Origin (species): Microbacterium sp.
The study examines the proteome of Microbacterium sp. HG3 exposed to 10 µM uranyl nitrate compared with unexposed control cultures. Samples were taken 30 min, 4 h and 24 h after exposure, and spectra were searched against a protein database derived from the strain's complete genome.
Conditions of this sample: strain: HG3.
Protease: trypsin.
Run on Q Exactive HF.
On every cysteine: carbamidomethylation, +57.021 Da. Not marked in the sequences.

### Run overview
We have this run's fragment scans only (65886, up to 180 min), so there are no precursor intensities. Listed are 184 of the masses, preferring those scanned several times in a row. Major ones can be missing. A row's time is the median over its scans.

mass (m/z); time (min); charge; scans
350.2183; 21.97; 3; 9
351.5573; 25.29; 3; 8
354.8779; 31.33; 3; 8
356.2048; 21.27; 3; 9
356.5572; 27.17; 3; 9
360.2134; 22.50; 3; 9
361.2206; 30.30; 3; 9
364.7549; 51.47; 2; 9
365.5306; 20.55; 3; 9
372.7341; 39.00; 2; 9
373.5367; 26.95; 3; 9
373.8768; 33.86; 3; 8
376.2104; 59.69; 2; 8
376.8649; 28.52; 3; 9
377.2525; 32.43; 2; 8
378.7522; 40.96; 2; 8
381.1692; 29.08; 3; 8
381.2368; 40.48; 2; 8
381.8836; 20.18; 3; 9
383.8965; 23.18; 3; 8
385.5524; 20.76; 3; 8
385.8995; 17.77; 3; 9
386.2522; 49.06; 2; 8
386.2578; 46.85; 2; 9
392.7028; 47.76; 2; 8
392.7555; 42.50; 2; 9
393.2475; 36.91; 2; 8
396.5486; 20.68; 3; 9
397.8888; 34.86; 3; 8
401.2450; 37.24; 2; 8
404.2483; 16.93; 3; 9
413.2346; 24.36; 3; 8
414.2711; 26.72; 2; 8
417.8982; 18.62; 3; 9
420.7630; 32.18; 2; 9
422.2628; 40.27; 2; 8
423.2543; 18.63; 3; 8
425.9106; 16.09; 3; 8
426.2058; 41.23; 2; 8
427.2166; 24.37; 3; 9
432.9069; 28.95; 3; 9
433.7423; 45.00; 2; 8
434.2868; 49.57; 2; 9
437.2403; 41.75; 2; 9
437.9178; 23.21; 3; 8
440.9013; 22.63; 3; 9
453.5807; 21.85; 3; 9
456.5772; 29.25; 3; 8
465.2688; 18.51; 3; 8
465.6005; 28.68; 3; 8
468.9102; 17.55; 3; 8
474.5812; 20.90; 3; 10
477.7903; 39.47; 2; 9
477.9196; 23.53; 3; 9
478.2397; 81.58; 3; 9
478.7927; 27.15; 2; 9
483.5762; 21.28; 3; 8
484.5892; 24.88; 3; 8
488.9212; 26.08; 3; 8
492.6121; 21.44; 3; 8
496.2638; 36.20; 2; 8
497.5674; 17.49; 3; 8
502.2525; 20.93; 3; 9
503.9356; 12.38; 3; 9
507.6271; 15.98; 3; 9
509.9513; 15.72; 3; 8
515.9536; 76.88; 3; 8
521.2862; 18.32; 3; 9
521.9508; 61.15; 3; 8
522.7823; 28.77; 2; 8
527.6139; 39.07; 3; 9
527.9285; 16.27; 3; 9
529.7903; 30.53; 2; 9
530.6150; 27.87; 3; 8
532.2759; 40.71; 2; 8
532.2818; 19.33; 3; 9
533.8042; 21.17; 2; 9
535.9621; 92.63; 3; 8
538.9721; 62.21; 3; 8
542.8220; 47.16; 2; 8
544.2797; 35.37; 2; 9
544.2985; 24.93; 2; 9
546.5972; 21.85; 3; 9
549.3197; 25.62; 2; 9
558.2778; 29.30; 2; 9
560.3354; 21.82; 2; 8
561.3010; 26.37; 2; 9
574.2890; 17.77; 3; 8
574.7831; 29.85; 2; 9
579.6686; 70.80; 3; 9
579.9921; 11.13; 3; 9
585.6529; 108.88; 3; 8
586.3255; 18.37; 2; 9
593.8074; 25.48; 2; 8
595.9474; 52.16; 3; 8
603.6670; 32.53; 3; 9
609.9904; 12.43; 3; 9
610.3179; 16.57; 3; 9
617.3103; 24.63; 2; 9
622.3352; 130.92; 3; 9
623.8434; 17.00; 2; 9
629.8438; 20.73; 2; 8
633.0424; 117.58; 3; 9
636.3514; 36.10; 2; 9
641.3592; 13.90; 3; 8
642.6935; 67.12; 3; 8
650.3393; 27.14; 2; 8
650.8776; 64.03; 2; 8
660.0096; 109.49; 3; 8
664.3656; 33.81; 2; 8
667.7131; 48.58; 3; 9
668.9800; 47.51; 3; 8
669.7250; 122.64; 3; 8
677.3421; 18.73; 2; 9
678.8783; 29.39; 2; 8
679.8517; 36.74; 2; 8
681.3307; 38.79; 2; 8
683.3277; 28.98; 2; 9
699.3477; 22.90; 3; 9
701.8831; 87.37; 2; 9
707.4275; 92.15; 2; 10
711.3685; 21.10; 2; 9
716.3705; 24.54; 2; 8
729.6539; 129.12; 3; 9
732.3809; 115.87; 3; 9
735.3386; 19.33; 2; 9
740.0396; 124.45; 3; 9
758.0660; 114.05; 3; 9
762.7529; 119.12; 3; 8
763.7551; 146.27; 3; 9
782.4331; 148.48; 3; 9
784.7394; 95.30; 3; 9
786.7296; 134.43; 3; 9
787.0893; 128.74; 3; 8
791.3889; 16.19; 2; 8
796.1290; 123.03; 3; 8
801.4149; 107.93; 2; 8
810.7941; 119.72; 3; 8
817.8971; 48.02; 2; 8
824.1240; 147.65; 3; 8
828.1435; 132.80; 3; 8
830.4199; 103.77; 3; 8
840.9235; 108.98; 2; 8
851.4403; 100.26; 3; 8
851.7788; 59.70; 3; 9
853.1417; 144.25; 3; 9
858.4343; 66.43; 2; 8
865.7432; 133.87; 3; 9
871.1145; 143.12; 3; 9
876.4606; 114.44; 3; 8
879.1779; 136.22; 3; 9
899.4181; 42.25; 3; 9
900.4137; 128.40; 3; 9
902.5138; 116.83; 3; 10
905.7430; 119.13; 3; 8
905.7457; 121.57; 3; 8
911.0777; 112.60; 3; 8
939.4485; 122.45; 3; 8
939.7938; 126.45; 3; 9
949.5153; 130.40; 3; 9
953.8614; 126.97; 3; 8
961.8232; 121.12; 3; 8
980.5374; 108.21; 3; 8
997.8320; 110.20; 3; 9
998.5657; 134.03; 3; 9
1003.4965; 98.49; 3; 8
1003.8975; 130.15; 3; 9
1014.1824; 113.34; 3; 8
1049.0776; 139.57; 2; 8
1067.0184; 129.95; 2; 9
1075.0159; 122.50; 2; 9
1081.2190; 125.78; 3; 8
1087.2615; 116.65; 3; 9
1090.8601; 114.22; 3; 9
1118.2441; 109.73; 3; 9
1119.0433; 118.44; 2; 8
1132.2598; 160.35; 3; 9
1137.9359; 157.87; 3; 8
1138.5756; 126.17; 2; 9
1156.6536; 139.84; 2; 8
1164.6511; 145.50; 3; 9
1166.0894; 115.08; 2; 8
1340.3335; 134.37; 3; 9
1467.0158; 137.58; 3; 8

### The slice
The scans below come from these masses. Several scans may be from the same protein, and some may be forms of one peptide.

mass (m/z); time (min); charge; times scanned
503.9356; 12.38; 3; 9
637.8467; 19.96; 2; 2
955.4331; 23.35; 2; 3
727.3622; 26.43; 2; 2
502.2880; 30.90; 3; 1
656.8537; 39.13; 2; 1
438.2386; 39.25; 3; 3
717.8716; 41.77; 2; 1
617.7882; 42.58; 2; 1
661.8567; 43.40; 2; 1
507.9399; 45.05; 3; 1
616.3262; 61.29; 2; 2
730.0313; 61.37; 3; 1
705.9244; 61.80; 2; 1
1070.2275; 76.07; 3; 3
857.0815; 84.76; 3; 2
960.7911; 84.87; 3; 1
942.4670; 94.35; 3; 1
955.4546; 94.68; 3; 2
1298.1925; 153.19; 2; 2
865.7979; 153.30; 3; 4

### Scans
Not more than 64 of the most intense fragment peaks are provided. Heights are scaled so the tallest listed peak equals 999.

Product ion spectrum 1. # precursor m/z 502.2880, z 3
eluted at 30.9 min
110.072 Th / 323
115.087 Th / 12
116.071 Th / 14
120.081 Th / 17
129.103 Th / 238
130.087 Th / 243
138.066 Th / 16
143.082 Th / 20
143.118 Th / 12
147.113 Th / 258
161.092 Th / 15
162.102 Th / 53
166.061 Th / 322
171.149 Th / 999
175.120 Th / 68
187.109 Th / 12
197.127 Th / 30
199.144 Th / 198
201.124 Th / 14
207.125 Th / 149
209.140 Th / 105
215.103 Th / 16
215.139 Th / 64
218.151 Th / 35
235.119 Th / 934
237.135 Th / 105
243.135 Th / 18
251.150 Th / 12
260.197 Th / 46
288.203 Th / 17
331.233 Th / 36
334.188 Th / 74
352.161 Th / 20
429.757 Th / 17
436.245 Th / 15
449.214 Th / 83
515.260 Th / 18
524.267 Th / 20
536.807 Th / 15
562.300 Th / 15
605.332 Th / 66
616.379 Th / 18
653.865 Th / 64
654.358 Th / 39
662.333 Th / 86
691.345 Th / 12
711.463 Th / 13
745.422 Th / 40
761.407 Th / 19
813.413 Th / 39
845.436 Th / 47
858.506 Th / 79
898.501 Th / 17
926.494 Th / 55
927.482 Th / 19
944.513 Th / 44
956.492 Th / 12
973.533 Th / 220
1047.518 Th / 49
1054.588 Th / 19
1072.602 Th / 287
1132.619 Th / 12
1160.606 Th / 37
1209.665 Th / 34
Assignments:
y1 +K	147.113
y2 +L	260.197
y3 +A	331.233
y5 +RE	616.379
y6 +E	745.422
y7 +L	858.506
y7++	429.757
y8 +D	973.533
y9 +V	1072.602
y9++	536.807
y10 +H	1209.665
y10++	605.332
y11++ +P	653.865
y11+++	436.245
b2 +VV	199.144
y1-H2O	129.103
y1-NH3	130.087
y9-H2O	1054.588
a2	171.149
internal VD-CO	187.109
internal VP	197.127
internal PH-CO	207.125
internal HV-CO	209.140
internal VD	215.103
internal LE-CO	215.139
internal PH	235.119
internal HV	237.135
internal LE	243.135
internal VPH	334.188
internal HVD	352.161
internal PHVD	449.214
internal PHVDL	562.300
internal PHVDLE	691.345
imm(H)	110.072
Shortlist:
#1 VVPHVDLEREALK 99%

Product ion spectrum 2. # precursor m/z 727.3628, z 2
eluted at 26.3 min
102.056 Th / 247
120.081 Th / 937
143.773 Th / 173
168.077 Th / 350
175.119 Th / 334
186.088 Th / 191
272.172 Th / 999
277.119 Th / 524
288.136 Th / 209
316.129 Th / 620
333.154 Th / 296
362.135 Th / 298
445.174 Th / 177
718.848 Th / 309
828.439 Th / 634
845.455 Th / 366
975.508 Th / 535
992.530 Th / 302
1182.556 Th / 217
Assignments:
y1 +R	175.119
y2 +P	272.172
y8	845.455
y9 +F	992.530
b2 +QG	186.088
b3 +F	333.154
b11	1182.556
y8-NH3	828.439
y9-NH3	975.508
b2-H2O	168.077
b3-NH3	316.129
b4-NH3	445.174
parent-NH3++	718.848
internal FE	277.119
imm(E)	102.056
imm(F)	120.081
Shortlist:
#1 QGFEFGTTTGRPR 99%
Protein: Adenylosuccinate synthase (NMQ05_00465, A0ACD4B5X1, Microbacterium maritypicum)

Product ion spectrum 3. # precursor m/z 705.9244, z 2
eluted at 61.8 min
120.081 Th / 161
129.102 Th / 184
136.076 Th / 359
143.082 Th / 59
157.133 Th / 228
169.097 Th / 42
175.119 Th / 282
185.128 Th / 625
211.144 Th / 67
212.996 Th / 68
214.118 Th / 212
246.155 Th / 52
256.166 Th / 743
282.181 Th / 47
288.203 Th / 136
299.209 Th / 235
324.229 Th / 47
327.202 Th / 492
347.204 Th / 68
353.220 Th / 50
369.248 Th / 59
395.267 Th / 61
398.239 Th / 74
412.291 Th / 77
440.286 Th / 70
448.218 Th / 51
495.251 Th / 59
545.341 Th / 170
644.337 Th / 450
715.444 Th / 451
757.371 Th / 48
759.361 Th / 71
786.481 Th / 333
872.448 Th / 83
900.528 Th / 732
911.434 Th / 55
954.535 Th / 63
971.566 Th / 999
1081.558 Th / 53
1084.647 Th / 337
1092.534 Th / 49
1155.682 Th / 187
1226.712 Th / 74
Assignments:
y1 +R	175.119
y2 +A	246.155
y3 +T	347.204
y5 +VV	545.341
y7 +GI	715.444
y8 +A	786.481
y9 +N	900.528
y10 +A	971.566
y11 +L	1084.647
y12 +A	1155.682
y13 +A	1226.712
b2 +LA	185.128
b3 +A	256.166
b4 +A	327.202
b5 +L	440.286
y10-NH3	954.535
a2	157.133
a4	299.209
a5	412.291
internal AA	143.082
internal AAA	214.118
internal GIVV	369.248
Shortlist:
#1 LAAALANAGIVVTAR 95%
#2 LAAALANAGLVVTAR 5%
Protein: Aminotransferase class V-fold PLP-dependent enzyme (PWF71_11340, A0AAJ5V9N8, Microbacterium maritypicum)

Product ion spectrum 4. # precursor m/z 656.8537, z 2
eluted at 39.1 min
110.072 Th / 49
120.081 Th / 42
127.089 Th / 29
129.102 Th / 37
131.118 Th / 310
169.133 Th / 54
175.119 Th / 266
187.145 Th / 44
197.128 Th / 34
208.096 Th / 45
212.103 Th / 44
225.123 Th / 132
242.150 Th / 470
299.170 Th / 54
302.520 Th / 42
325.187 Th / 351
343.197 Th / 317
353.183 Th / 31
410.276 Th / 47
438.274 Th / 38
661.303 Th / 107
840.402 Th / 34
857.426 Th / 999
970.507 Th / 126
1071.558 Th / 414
Assignments:
y1 +R	175.119
y5	661.303
y7 +PV	857.426
y8 +L	970.507
y9 +T	1071.558
b2 +LQ	242.150
b3 +T	343.197
y7-NH3	840.402
b2-NH3	225.123
b3-H2O	325.187
b4-H2O	438.274
internal PV-CO	169.133
internal PV	197.128
imm(H)	110.072
imm(F)	120.081
Shortlist:
#1 LQTLPVSFHDR 99%
Protein: ABC transporter ATP-binding protein/permease (NMQ05_05535, A0ACD4B985, Microbacterium maritypicum)

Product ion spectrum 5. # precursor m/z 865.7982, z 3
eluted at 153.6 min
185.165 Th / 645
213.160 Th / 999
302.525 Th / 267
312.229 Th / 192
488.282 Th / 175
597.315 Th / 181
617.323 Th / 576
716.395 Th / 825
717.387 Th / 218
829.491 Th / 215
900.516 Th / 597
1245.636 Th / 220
Assignments:
y4	488.282
y5 +E	617.323
y6 +V	716.395
y8 +AL	900.516
y11 +DTE	1245.636
b2 +VL	213.160
b3 +V	312.229
a2	185.165
Shortlist:
#1 VLVLDDPLSALDVDTEALVEEALR 90%
Protein: ABC transporter ATP-binding protein/permease (NMQ05_05535, A0ACD4B985, Microbacterium maritypicum)

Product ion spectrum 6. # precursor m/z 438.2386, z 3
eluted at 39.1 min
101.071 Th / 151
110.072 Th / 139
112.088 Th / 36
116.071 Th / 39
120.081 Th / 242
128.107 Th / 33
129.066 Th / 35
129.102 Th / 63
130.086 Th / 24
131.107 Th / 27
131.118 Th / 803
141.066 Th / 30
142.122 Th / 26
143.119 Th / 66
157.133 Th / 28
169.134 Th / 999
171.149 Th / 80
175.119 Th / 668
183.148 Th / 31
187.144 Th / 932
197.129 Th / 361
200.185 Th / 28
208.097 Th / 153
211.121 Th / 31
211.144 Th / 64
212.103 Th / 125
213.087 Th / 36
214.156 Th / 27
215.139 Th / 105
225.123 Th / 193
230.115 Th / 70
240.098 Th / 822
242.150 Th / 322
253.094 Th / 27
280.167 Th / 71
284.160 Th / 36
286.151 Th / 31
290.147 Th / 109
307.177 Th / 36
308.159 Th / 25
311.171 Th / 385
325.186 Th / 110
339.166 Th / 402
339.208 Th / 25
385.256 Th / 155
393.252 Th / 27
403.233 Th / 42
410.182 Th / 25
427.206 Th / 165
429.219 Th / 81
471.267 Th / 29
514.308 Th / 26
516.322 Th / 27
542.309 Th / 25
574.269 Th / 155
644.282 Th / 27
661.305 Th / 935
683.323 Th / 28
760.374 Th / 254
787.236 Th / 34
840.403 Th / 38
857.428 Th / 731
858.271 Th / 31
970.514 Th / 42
The same neutral mass as scan 4, in a different charge state and at about the same time. Recurring here: that scan's b2, y1, y5, y7 and y8.
Assignments:
y1 +R	175.119
y2 +D	290.147
y3 +H	427.206
y4 +F	574.269
y5 +S	661.305
y6 +V	760.374
y7 +P	857.428
y7++	429.219
y8 +L	970.514
b2 +LQ	242.150
y3-NH3	410.182
y5-NH3	644.282
y7-NH3	840.403
b2-NH3	225.123
b3-H2O	325.186
a2	214.156
internal PVS	284.160
imm(Q)	101.071
imm(H)	110.072
imm(R-NH3)	112.088
imm(F)	120.081
Shortlist:
#1 LQTLPVSFHDR 99%
Protein: ABC transporter ATP-binding protein/permease (NMQ05_05535, A0ACD4B985, Microbacterium maritypicum)

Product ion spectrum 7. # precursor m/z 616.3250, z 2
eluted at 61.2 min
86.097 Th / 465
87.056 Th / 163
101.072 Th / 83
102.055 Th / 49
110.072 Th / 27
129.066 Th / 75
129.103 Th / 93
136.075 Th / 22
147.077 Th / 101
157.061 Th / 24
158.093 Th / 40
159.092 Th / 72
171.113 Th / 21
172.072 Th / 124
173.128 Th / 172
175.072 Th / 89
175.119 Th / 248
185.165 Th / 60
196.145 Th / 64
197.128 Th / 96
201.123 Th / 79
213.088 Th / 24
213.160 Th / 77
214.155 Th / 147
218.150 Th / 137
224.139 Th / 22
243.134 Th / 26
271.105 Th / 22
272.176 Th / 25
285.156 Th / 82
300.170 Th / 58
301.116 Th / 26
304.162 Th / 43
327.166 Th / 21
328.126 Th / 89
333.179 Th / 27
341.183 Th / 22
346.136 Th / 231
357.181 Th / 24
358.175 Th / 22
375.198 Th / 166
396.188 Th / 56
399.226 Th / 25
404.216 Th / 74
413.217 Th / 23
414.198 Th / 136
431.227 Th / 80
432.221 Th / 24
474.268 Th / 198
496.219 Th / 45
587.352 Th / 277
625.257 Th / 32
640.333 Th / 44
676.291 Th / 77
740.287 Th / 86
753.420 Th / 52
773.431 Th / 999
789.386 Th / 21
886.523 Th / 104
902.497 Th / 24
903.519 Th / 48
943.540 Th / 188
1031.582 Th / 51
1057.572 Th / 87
Assignments:
y1 +R	175.119
y2 +E	304.162
y3 +A	375.198
y4 +V	474.268
y5 +L	587.352
y6 +W	773.431
y7 +I	886.523
y8 +G	943.540
y9 +N	1057.572
b2 +SS	175.072
b4 +NG	346.136
y1-NH3	158.093
y3-NH3	358.175
b2-H2O	157.061
b3-H2O	271.105
b4-H2O	328.126
a2	147.077
internal GI	171.113
internal NG	172.072
internal LV-CO	185.165
internal LV	213.160
internal IW-CO	272.176
internal NGI	285.156
internal IW	300.170
imm(L/I)	86.097
imm(N)	87.056
imm(E)	102.055
imm(W)	159.092
Shortlist:
#1 SSNGIWLVAER 99%

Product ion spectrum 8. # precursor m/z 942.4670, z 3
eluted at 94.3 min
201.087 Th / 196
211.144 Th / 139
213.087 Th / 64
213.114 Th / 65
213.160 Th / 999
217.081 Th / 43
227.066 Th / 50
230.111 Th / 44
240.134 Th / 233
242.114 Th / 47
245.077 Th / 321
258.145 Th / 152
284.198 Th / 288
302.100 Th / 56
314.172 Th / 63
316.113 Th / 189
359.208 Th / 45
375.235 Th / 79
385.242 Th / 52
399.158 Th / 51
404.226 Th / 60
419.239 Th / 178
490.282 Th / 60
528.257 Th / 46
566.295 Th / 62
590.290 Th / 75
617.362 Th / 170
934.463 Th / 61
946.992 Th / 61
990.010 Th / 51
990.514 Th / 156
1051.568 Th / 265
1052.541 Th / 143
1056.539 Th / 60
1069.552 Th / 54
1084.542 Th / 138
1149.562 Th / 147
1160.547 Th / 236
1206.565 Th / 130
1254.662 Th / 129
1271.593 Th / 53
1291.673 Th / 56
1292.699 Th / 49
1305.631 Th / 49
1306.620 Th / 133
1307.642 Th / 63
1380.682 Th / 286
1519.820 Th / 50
Assignments:
y3 +TVR	375.235
y5 +LE	617.362
y8 +YRD	1051.568
y20++	1056.539
y22++ +EG	1149.562
y24++ +ED	1271.593
b2 +VL	213.160
b3 +A	284.198
y10-NH3	1206.565
y11-NH3	1305.631
internal DEG	302.100
internal LAE	314.172
internal AED	316.113
Shortlist:
#1 VLAEDEGM[Oxidation]SAGLAATAVGDYRDLETVR 90%

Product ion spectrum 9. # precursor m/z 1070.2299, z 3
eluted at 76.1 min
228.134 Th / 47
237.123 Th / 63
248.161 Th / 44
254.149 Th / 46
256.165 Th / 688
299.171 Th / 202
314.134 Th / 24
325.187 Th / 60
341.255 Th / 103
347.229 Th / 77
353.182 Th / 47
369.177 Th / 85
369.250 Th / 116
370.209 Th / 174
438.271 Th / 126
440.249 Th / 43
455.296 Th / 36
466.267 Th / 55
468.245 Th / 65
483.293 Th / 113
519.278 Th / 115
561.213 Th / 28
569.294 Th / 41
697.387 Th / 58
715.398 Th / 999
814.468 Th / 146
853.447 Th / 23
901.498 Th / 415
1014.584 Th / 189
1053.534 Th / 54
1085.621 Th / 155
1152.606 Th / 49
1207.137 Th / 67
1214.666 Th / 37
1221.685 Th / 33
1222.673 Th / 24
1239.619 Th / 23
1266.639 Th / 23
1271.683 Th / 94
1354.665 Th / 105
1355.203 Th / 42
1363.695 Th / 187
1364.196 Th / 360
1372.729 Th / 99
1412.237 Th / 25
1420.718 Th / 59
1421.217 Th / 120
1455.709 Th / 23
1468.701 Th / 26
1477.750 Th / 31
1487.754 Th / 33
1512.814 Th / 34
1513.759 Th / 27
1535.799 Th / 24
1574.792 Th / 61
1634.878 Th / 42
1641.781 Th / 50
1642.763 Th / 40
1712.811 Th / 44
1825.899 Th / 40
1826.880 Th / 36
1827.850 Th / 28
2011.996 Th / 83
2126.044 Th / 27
Assignments:
y2 +TK	248.161
y3 +V	347.229
y5 +GD	519.278
y7 +PV	715.398
y8 +V	814.468
y9 +S	901.498
y10 +I	1014.584
y11 +A	1085.621
y12 +E	1214.666
y13 +G	1271.683
y14 +T	1372.729
y15 +D	1487.754
y16 +S	1574.792
y24++	1207.137
y27++ +PTD	1363.695
y28++ +N	1420.718
b3 +AIA	256.165
b4 +L	369.250
b5 +N	483.293
b9	853.447
b12 +IVR	1221.685
b16	1634.878
y7-H2O	697.387
b5-NH3	466.267
b21-H2O++	1053.534
a4	341.255
a5	455.296
internal LN	228.134
internal PVG	254.149
internal ALN	299.171
internal PTD	314.134
internal LNP	325.187
internal PVGD	369.177
internal PVGDV	468.245
internal PVGDVT	569.294
y27++ isotope	1364.196
y28++ isotope	1421.217
Shortlist:
#1 AIALNPTDGIVRGQEVSDTGEAISVPVGDVTK 99%

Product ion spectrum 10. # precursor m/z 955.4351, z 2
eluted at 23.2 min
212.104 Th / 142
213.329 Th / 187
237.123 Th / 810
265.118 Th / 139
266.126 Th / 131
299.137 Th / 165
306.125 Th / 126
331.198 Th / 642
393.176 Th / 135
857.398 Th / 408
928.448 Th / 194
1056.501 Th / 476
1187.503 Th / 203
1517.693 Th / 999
Assignments:
y3 +PSK	331.198
y9	857.398
y10 +A	928.448
y12 +GA	1056.501
y16	1517.693
b2 +TY	265.118
b3 +Q	393.176
a2	237.123
internal PN	212.104
internal PNS	299.137
Shortlist:
#1 TYQPNSYGAAGGPEADPSK 90%

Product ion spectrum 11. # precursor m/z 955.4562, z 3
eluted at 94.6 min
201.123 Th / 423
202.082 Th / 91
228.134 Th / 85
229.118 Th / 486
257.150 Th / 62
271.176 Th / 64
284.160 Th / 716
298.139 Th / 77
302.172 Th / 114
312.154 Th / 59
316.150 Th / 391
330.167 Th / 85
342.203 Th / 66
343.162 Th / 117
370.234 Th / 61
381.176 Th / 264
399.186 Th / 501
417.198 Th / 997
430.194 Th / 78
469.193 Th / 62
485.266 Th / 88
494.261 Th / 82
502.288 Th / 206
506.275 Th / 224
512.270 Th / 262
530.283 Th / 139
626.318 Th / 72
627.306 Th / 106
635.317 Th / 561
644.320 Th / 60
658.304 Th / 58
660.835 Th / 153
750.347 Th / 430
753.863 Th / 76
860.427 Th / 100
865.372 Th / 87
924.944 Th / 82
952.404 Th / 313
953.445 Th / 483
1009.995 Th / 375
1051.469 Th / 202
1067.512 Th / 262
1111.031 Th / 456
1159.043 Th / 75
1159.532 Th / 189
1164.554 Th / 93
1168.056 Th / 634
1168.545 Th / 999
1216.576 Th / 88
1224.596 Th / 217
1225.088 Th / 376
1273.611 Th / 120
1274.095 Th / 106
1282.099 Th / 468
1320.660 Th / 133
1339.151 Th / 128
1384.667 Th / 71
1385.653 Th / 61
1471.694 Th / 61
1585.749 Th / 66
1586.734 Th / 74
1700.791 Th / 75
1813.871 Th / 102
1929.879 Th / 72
Assignments:
y4	506.275
y5 +E	635.317
y6 +D	750.347
y7 +D	865.372
y8 +S	952.404
y9 +V	1051.469
y10 +I	1164.554
y11 +R	1320.660
y11++	660.835
y13++ +AD	753.863
y15++ +NV	860.427
y16++ +E	924.944
y17++ +G	953.445
y18++ +L	1009.995
y19++ +D	1067.512
y20++ +S	1111.031
y21++ +N	1168.056
y22++ +L	1224.596
y23++ +D	1282.099
b3 +TSI	302.172
b4 +D	417.198
b5 +L	530.283
b6 +N	644.320
b16	1700.791
b17 +I	1813.871
y2-NH3	271.176
y21-H2O++	1159.043
y21-NH3++	1159.532
y23-NH3++	1273.611
b3-H2O	284.160
b4-H2O	399.186
b5-H2O	512.270
b6-H2O	626.318
b6-NH3	627.306
a5	502.288
internal SI	201.123
internal NS	202.082
internal LN	228.134
internal ID	229.118
internal SID-H2O	298.139
internal SID	316.150
internal IDL	342.203
internal DLN	343.162
internal DLNS	430.194
y22++ isotope	1225.088
Shortlist:
#1 TSIDLNSDLGENVADRIVSDDESMLR 99%

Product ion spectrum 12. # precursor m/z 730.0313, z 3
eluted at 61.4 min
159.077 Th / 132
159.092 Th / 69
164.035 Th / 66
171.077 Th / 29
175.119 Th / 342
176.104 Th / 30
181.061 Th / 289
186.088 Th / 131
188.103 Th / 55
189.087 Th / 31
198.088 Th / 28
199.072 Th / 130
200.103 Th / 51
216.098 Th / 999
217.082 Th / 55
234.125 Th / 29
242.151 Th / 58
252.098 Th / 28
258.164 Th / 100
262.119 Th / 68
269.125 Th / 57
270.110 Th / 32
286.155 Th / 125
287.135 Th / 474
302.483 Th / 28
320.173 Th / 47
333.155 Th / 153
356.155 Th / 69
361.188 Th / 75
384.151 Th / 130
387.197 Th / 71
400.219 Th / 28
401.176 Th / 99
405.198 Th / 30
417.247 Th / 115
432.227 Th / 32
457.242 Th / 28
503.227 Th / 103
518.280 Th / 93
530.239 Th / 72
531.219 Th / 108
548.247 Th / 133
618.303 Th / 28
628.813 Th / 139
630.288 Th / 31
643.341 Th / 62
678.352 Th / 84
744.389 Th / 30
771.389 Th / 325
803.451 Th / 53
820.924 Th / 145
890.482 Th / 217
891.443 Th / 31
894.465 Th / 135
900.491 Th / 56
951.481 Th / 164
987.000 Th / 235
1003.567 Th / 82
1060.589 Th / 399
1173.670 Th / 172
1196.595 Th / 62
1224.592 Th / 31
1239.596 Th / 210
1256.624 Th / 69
Assignments:
y1 +R	175.119
y3 +LE	417.247
y5 +PE	643.341
y6 +T	744.389
y7 +R	900.491
y11	1256.624
y11++	628.813
y12++ +V	678.352
y13++ +W	771.389
y14++ +V	820.924
y15++ +F	894.465
y16++ +N	951.481
y17++ +A	987.000
b2 +SQ	216.098
b3 +A	287.135
b4 +N	401.176
b5 +F	548.247
y2-H2O	286.155
y3-NH3	400.219
y11-NH3	1239.596
b2-H2O	198.088
b2-NH3	199.072
b3-H2O	269.125
b3-NH3	270.110
b4-NH3	384.151
b5-H2O	530.239
b5-NH3	531.219
b6-NH3	630.288
a2	188.103
internal AN	186.088
internal QA	200.103
internal NF-CO	234.125
internal NF	262.119
internal ANF	333.155
internal NFV	361.188
internal ANFV	432.227
imm(W)	159.092
Shortlist:
#1 SQANFVWVPSGDRTPELER 99%
Another precursor seems to contribute: SAQLGLSTAIIEEK (2+), giving b2 159.077, y3 405.198, b5 457.242, y4 518.280, y7 803.451, y8 890.482, y9 1003.567, y10 1060.589, y11 1173.670

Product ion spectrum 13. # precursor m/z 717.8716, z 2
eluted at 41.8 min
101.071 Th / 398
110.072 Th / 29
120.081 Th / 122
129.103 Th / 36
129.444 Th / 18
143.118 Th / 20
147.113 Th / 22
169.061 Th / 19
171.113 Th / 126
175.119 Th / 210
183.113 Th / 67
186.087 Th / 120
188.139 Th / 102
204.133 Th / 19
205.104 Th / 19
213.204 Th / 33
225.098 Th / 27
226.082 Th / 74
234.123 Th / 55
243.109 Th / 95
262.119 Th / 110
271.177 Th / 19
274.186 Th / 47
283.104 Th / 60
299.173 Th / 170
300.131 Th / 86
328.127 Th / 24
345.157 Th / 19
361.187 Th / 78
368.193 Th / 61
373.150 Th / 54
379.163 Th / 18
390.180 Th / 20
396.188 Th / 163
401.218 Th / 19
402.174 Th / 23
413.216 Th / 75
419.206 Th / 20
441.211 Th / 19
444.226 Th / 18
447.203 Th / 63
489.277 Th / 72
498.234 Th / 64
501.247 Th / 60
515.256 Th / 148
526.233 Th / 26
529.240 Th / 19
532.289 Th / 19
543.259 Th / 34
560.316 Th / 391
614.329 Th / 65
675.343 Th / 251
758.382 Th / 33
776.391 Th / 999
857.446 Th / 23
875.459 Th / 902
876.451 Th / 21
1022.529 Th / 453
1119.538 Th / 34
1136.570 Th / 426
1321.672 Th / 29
Assignments:
y1 +R	175.119
y2 +V	274.186
y4 +NT	489.277
y5 +A	560.316
y6 +D	675.343
y7 +T	776.391
y8 +V	875.459
y9 +F	1022.529
y10 +N	1136.570
b2 +LG	171.113
b3 +Q	299.173
b4 +N	413.216
y7-H2O	758.382
y8-H2O	857.446
y10-NH3	1119.538
b4-NH3	396.188
b5-NH3	543.259
a2	143.118
a3	271.177
internal GQ	186.087
internal NF-CO	234.123
internal QN	243.109
internal NF	262.119
internal GQN	300.131
internal NFV	361.187
internal QNF	390.180
imm(Q)	101.071
imm(F)	120.081
Shortlist:
#1 LGQNFVTDANTVR 99%
Protein: Ribosomal RNA small subunit methyltransferase A (rsmA, A0AAJ5SHP2, Microbacterium maritypicum)

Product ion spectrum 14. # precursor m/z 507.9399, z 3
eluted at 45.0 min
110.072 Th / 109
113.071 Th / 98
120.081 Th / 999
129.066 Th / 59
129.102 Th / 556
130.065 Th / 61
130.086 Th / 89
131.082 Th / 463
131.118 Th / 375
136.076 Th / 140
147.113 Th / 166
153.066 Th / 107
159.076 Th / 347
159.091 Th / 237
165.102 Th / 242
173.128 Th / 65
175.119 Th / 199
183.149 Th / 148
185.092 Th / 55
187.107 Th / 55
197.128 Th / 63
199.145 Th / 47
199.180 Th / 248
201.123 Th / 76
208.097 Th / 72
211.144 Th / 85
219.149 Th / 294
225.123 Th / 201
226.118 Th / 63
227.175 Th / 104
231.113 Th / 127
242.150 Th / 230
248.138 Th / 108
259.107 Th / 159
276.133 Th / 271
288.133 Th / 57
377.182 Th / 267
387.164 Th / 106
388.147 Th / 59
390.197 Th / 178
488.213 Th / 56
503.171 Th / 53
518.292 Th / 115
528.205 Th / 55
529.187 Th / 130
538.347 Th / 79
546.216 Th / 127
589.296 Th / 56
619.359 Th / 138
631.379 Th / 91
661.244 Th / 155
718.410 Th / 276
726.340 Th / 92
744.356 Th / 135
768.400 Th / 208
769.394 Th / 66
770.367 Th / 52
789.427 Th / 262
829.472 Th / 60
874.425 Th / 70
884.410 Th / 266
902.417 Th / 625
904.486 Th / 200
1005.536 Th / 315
Assignments:
y1 +K	147.113
y3 +NE	390.197
y4 +K	518.292
y5 +L	631.379
y6 +S	718.410
y7 +W	904.486
y8 +T	1005.536
b2 +IQ	242.150
y1-H2O	129.102
y1-NH3	130.086
b2-NH3	225.123
internal FQT	377.182
imm(F)	120.081
imm(W)	159.091
Shortlist:
#1 IQFQTWSLKNEK 99%

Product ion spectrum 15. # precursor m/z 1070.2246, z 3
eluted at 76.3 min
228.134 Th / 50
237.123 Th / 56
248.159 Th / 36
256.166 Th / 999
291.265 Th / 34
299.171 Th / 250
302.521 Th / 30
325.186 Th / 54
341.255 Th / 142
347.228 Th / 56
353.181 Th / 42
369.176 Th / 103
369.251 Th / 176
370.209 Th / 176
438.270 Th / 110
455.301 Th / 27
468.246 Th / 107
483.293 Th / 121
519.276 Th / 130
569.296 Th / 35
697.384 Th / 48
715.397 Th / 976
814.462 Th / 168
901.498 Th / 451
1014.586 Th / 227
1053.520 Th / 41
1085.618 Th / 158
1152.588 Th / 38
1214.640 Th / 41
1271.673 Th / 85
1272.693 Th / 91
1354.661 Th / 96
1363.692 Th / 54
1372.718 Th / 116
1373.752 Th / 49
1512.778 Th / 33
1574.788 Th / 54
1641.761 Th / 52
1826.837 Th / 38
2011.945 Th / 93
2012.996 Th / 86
Same precursor as scan 9 and at about the same time. The peaks in common include that scan's y8, y9, y10, y11, y13, y14, y16 and y27++.
Assignments:
y2 +TK	248.159
y3 +V	347.228
y5 +GD	519.276
y7 +PV	715.397
y8 +V	814.462
y9 +S	901.498
y10 +I	1014.586
y11 +A	1085.618
y13 +GE	1271.673
y14 +T	1372.718
y16 +SD	1574.788
y27++	1363.692
y30++ +ALN	1512.778
b3 +AIA	256.166
b4 +L	369.251
b5 +N	483.293
y7-H2O	697.384
b21-H2O++	1053.520
a4	341.255
internal LN	228.134
internal ALN	299.171
internal LNP	325.186
internal PVGD	369.176
internal PVGDV	468.246
Shortlist:
#1 AIALNPTDGIVRGQEVSDTGEAISVPVGDVTK 99%

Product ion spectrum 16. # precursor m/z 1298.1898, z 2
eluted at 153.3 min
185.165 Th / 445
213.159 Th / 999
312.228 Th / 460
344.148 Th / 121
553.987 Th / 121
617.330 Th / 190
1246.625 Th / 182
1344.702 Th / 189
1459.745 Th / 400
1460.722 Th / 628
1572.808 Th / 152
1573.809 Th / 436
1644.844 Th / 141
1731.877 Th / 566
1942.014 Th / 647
Same neutral mass as scan 5, at another charge and at about the same time. Shared peaks include scan 5's b2, b3 and y5.
Assignments:
y5	617.330
y12	1344.702
y13 +D	1459.745
y14 +L	1572.808
b2 +VL	213.159
b3 +V	312.228
a2	185.165
internal LDD	344.148
Shortlist:
#1 VLVLDDPLSALDVDTEALVEEALR 90%
Protein: ABC transporter ATP-binding protein/permease (NMQ05_05535, A0ACD4B985, Microbacterium maritypicum)

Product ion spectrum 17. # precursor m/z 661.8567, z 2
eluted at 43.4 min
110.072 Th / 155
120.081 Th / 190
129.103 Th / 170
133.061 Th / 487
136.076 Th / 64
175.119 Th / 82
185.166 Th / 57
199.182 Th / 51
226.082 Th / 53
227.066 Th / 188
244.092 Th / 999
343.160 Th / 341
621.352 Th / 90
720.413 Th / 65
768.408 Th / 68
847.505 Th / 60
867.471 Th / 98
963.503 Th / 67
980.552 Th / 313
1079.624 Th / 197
Assignments:
y6	768.408
y7 +V	867.471
y8 +I	980.552
y9 +V	1079.624
b2 +DQ	244.092
b3 +V	343.160
b8	963.503
b2-H2O	226.082
b2-NH3	227.066
imm(H)	110.072
Shortlist:
#1 DQVIVRHDLID 50%
#2 DQVIVRHDLLD 50%
Protein: a variant or close relative of Adenylosuccinate synthase (NMQ05_00465, A0ACD4B5X1, Microbacterium maritypicum)

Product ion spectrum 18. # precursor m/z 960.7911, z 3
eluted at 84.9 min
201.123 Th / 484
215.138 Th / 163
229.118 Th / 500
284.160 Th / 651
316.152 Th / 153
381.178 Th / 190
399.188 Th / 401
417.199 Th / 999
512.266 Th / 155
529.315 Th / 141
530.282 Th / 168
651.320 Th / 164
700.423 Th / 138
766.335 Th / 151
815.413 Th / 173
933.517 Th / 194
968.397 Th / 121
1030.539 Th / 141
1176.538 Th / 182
Against scan 11, the neutral mass is about 16.00 Da heavier. Recurring here: that scan's b4 and b5. Moved by the same mass: scan 11's y5 to 651.320, y6 to 766.335, y8 to 968.397.
Assignments:
y5	651.320
y6 +D	766.335
y8 +SD	968.397
b4	417.199
b5 +L	530.282
b3-H2O	284.160
b4-H2O	399.188
b5-H2O	512.266
internal SI	201.123
internal ID	229.118
internal SID	316.152
Shortlist:
#1 TSIDLNSDLGENVADRIVSDDESM[Oxidation]LR 60%

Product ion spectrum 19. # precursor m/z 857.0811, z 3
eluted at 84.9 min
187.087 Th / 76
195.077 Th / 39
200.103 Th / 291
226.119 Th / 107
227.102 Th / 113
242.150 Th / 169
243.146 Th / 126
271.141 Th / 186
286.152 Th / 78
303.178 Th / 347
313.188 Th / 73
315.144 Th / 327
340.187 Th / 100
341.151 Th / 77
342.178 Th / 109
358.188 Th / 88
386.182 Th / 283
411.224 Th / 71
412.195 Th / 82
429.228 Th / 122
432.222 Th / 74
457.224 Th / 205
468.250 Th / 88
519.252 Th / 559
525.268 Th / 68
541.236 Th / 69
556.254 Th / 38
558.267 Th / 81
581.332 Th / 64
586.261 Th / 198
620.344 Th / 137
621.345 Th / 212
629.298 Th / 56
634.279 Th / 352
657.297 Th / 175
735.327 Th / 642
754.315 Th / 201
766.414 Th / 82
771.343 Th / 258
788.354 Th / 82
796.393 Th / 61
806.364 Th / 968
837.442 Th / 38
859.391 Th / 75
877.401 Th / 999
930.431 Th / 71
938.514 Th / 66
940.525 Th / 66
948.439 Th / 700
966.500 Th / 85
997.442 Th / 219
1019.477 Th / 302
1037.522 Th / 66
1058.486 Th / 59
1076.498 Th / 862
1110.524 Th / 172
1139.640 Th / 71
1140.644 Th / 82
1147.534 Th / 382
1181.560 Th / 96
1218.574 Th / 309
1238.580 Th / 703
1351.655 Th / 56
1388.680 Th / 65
Assignments:
y2 +QR	303.178
y3 +E	432.222
y4 +S	519.252
y5 +D	634.279
y6 +T	735.327
y7 +A	806.364
y8 +A	877.401
y9 +A	948.439
y10 +A	1019.477
y11 +G	1076.498
y12 +A	1147.534
y13 +A	1218.574
y15 +GI	1388.680
b3 +AGW	315.144
b4 +A	386.182
b5 +A	457.224
b6 +E	586.261
b7 +A	657.297
b8 +N	771.343
b10 +PE	997.442
b11 +I	1110.524
b12 +A	1181.560
b13 +G	1238.580
b14 +I	1351.655
y2-NH3	286.152
y7-H2O	788.354
y8-H2O	859.391
y9-H2O	930.431
y11-H2O	1058.486
b8-NH3	754.315
a4	358.188
a5	429.228
a6	558.267
internal AAG	200.103
internal PE	227.102
internal IAG	242.150
internal AAGA	271.141
internal AGIA	313.188
internal PEI	340.187
internal PEIA	411.224
internal PEIAGI	581.332
Shortlist:
#1 AGWAAEANPEIAGIAAGAAAATDSEQR 99%

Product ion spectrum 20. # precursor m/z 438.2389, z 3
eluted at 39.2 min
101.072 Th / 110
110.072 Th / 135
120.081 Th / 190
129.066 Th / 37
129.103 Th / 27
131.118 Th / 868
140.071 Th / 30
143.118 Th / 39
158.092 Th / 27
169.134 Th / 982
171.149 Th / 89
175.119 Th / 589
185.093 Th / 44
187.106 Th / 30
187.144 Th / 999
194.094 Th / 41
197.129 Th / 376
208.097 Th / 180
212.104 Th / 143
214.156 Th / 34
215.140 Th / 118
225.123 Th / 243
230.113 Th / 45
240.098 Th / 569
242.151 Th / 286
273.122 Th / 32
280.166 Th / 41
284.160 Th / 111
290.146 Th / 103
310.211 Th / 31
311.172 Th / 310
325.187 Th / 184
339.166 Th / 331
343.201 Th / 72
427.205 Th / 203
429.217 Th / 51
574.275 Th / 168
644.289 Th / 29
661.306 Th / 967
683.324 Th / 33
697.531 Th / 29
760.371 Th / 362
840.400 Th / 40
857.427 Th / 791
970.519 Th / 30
Same precursor as scan 6 and at about the same time. Recurring here: that scan's y2, y3, y4, y5, y6, y7, y7++ and y8.
Assignments:
y1 +R	175.119
y2 +D	290.146
y3 +H	427.205
y4 +F	574.275
y5 +S	661.306
y6 +V	760.371
y7 +P	857.427
y7++	429.217
y8 +L	970.519
b2 +LQ	242.151
b3 +T	343.201
y1-NH3	158.092
y2-NH3	273.122
y7-NH3	840.400
b2-NH3	225.123
b3-H2O	325.187
a2	214.156
internal PV-CO	169.134
internal VS	187.106
internal TL-CO	187.144
internal PV	197.129
internal QT-H2O	212.104
internal TL	215.140
internal QT	230.113
internal PVS	284.160
internal LPV	310.211
imm(Q)	101.072
imm(H)	110.072
imm(F)	120.081
Shortlist:
#1 LQTLPVSFHDR 99%
Protein: ABC transporter ATP-binding protein/permease (NMQ05_05535, A0ACD4B985, Microbacterium maritypicum)

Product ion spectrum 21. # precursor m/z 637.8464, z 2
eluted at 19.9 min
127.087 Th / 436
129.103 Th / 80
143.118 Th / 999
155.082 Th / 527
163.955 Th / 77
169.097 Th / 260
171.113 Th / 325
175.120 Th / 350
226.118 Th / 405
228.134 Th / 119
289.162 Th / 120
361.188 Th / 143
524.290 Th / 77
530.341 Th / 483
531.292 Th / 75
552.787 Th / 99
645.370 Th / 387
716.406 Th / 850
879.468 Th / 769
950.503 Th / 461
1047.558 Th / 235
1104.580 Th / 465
Assignments:
y1 +R	175.120
y2 +N	289.162
y4 +KI	530.341
y5 +D	645.370
y6 +A	716.406
y7 +Y	879.468
y8 +A	950.503
y9 +P	1047.558
y9++	524.290
y10 +G	1104.580
y10++	552.787
b2 +GI	171.113
b3 +G	228.134
a2	143.118
internal GP-CO	127.087
internal GP	155.082
internal PA	169.097
internal GPA	226.118
Shortlist:
#1 GIGPAYADKINR 99%
Protein: Adenylosuccinate synthase (NMQ05_00465, A0ACD4B5X1, Microbacterium maritypicum)

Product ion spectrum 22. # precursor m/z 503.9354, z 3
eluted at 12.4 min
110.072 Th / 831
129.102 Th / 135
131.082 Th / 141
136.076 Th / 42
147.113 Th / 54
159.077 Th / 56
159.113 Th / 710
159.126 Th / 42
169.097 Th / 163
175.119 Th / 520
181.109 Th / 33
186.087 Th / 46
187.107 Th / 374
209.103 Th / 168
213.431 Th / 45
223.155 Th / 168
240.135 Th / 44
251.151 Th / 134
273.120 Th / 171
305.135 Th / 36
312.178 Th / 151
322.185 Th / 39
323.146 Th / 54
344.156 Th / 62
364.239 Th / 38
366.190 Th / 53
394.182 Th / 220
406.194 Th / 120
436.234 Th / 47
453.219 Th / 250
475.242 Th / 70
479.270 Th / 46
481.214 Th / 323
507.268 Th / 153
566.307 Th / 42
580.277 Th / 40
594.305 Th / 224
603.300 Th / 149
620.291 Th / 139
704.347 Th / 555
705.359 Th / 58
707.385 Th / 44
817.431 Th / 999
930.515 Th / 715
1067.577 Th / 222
Assignments:
y1 +R	175.119
y2 +H	312.178
y3 +Y	475.242
y4 +Q	603.300
y5 +T	704.347
y6 +I	817.431
y7 +I	930.515
y8 +H	1067.577
b2 +VS	187.107
b2-H2O	169.097
b3-H2O	240.135
a2	159.113
internal SA-CO	131.082
internal SA	159.077
internal AH-CO	181.109
internal AN	186.087
internal AH	209.103
internal HI-CO	223.155
internal HI	251.151
internal SAN	273.120
internal AHI	322.185
internal NAH	323.146
internal SANA	344.156
internal ANAH	394.182
imm(H)	110.072
imm(Y)	136.076
Shortlist:
#1 VSANAHIITQYHR 99%
Protein: Adenylosuccinate synthase (NMQ05_00465, A0ACD4B5X1, Microbacterium maritypicum)

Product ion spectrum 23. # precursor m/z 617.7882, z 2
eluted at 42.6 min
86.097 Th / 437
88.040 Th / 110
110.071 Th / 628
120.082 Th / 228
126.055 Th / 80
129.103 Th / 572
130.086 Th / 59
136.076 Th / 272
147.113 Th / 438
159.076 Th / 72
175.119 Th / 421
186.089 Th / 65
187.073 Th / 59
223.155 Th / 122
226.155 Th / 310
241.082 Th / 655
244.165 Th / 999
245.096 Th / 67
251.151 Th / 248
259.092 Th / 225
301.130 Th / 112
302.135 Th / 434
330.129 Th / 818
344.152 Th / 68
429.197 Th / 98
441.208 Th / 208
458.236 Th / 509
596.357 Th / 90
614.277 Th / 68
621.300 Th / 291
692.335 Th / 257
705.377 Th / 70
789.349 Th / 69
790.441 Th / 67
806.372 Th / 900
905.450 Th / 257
Assignments:
y1 +R	175.119
y4 +PGE	458.236
y5 +Y	621.300
y6 +A	692.335
y7 +N	806.372
y8 +V	905.450
b2 +[Acetyl]-TD	259.092
b3 +A	330.129
b4 +V	429.197
b6 +NA	614.277
y3-NH3	344.152
y4-NH3	441.208
y7-NH3	789.349
b2-H2O	241.082
a3	302.135
internal DA-CO	159.076
internal NA	186.089
internal DA	187.073
imm(D)	88.040
imm(Y)	136.076
Shortlist:
#1 [Acetyl]-TDAVNAYPGER 99%
Protein: RDD family protein (F6W70_08970, A0A4Y4B8Q8, Microbacterium maritypicum)

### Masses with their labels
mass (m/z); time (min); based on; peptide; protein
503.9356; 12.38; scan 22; VSANAHIITQYHR; Adenylosuccinate synthase (A0ACD4B5X1)
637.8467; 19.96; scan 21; GIGPAYADKINR; Adenylosuccinate synthase (A0ACD4B5X1)
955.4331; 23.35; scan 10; TYQPNSYGAAGGPEADPSK; -
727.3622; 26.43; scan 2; QGFEFGTTTGRPR; Adenylosuccinate synthase (A0ACD4B5X1)
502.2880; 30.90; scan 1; VVPHVDLEREALK; -
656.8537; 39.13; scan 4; LQTLPVSFHDR; ABC transporter ATP-binding protein/permease (A0ACD4B985)
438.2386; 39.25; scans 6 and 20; LQTLPVSFHDR; ABC transporter ATP-binding protein/permease (A0ACD4B985)
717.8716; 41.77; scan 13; LGQNFVTDANTVR; rsmA
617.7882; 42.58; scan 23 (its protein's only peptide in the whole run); [Acetyl]-TDAVNAYPGER; RDD family protein (A0A4Y4B8Q8) (rests on one peptide)
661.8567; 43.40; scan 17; DQVIVRHDLID (I or L uncertain); a variant or close relative of Adenylosuccinate synthase (A0ACD4B5X1)
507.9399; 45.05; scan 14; IQFQTWSLKNEK; -
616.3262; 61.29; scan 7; SSNGIWLVAER; -
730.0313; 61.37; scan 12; SQANFVWVPSGDRTPELER; -
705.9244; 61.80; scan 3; LAAALANAGIVVTAR; Aminotransferase class V-fold PLP-dependent enzyme (A0AAJ5V9N8)
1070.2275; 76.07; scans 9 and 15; AIALNPTDGIVRGQEVSDTGEAISVPVGDVTK; -
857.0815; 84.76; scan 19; AGWAAEANPEIAGIAAGAAAATDSEQR; -
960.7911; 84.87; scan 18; TSIDLNSDLGENVADRIVSDDESM[Oxidation]LR (uncertain); -
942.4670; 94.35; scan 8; VLAEDEGM[Oxidation]SAGLAATAVGDYRDLETVR; -
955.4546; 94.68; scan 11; TSIDLNSDLGENVADRIVSDDESMLR; -
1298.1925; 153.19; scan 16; VLVLDDPLSALDVDTEALVEEALR; ABC transporter ATP-binding protein/permease (A0ACD4B985)
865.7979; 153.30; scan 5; VLVLDDPLSALDVDTEALVEEALR; ABC transporter ATP-binding protein/permease (A0ACD4B985)

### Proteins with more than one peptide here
- Scans 2, 17, 21 and 22: 4 peptides of Adenylosuccinate synthase (NMQ05_00465, A0ACD4B5X1, Microbacterium maritypicum) or of its close relatives.
- Scans 4, 5, 6, 16 and 20: 2 peptides of ABC transporter ATP-binding protein/permease (NMQ05_05535, A0ACD4B985, Microbacterium maritypicum). These scans cover residues 117-127 and 519-542 of its 643 residues.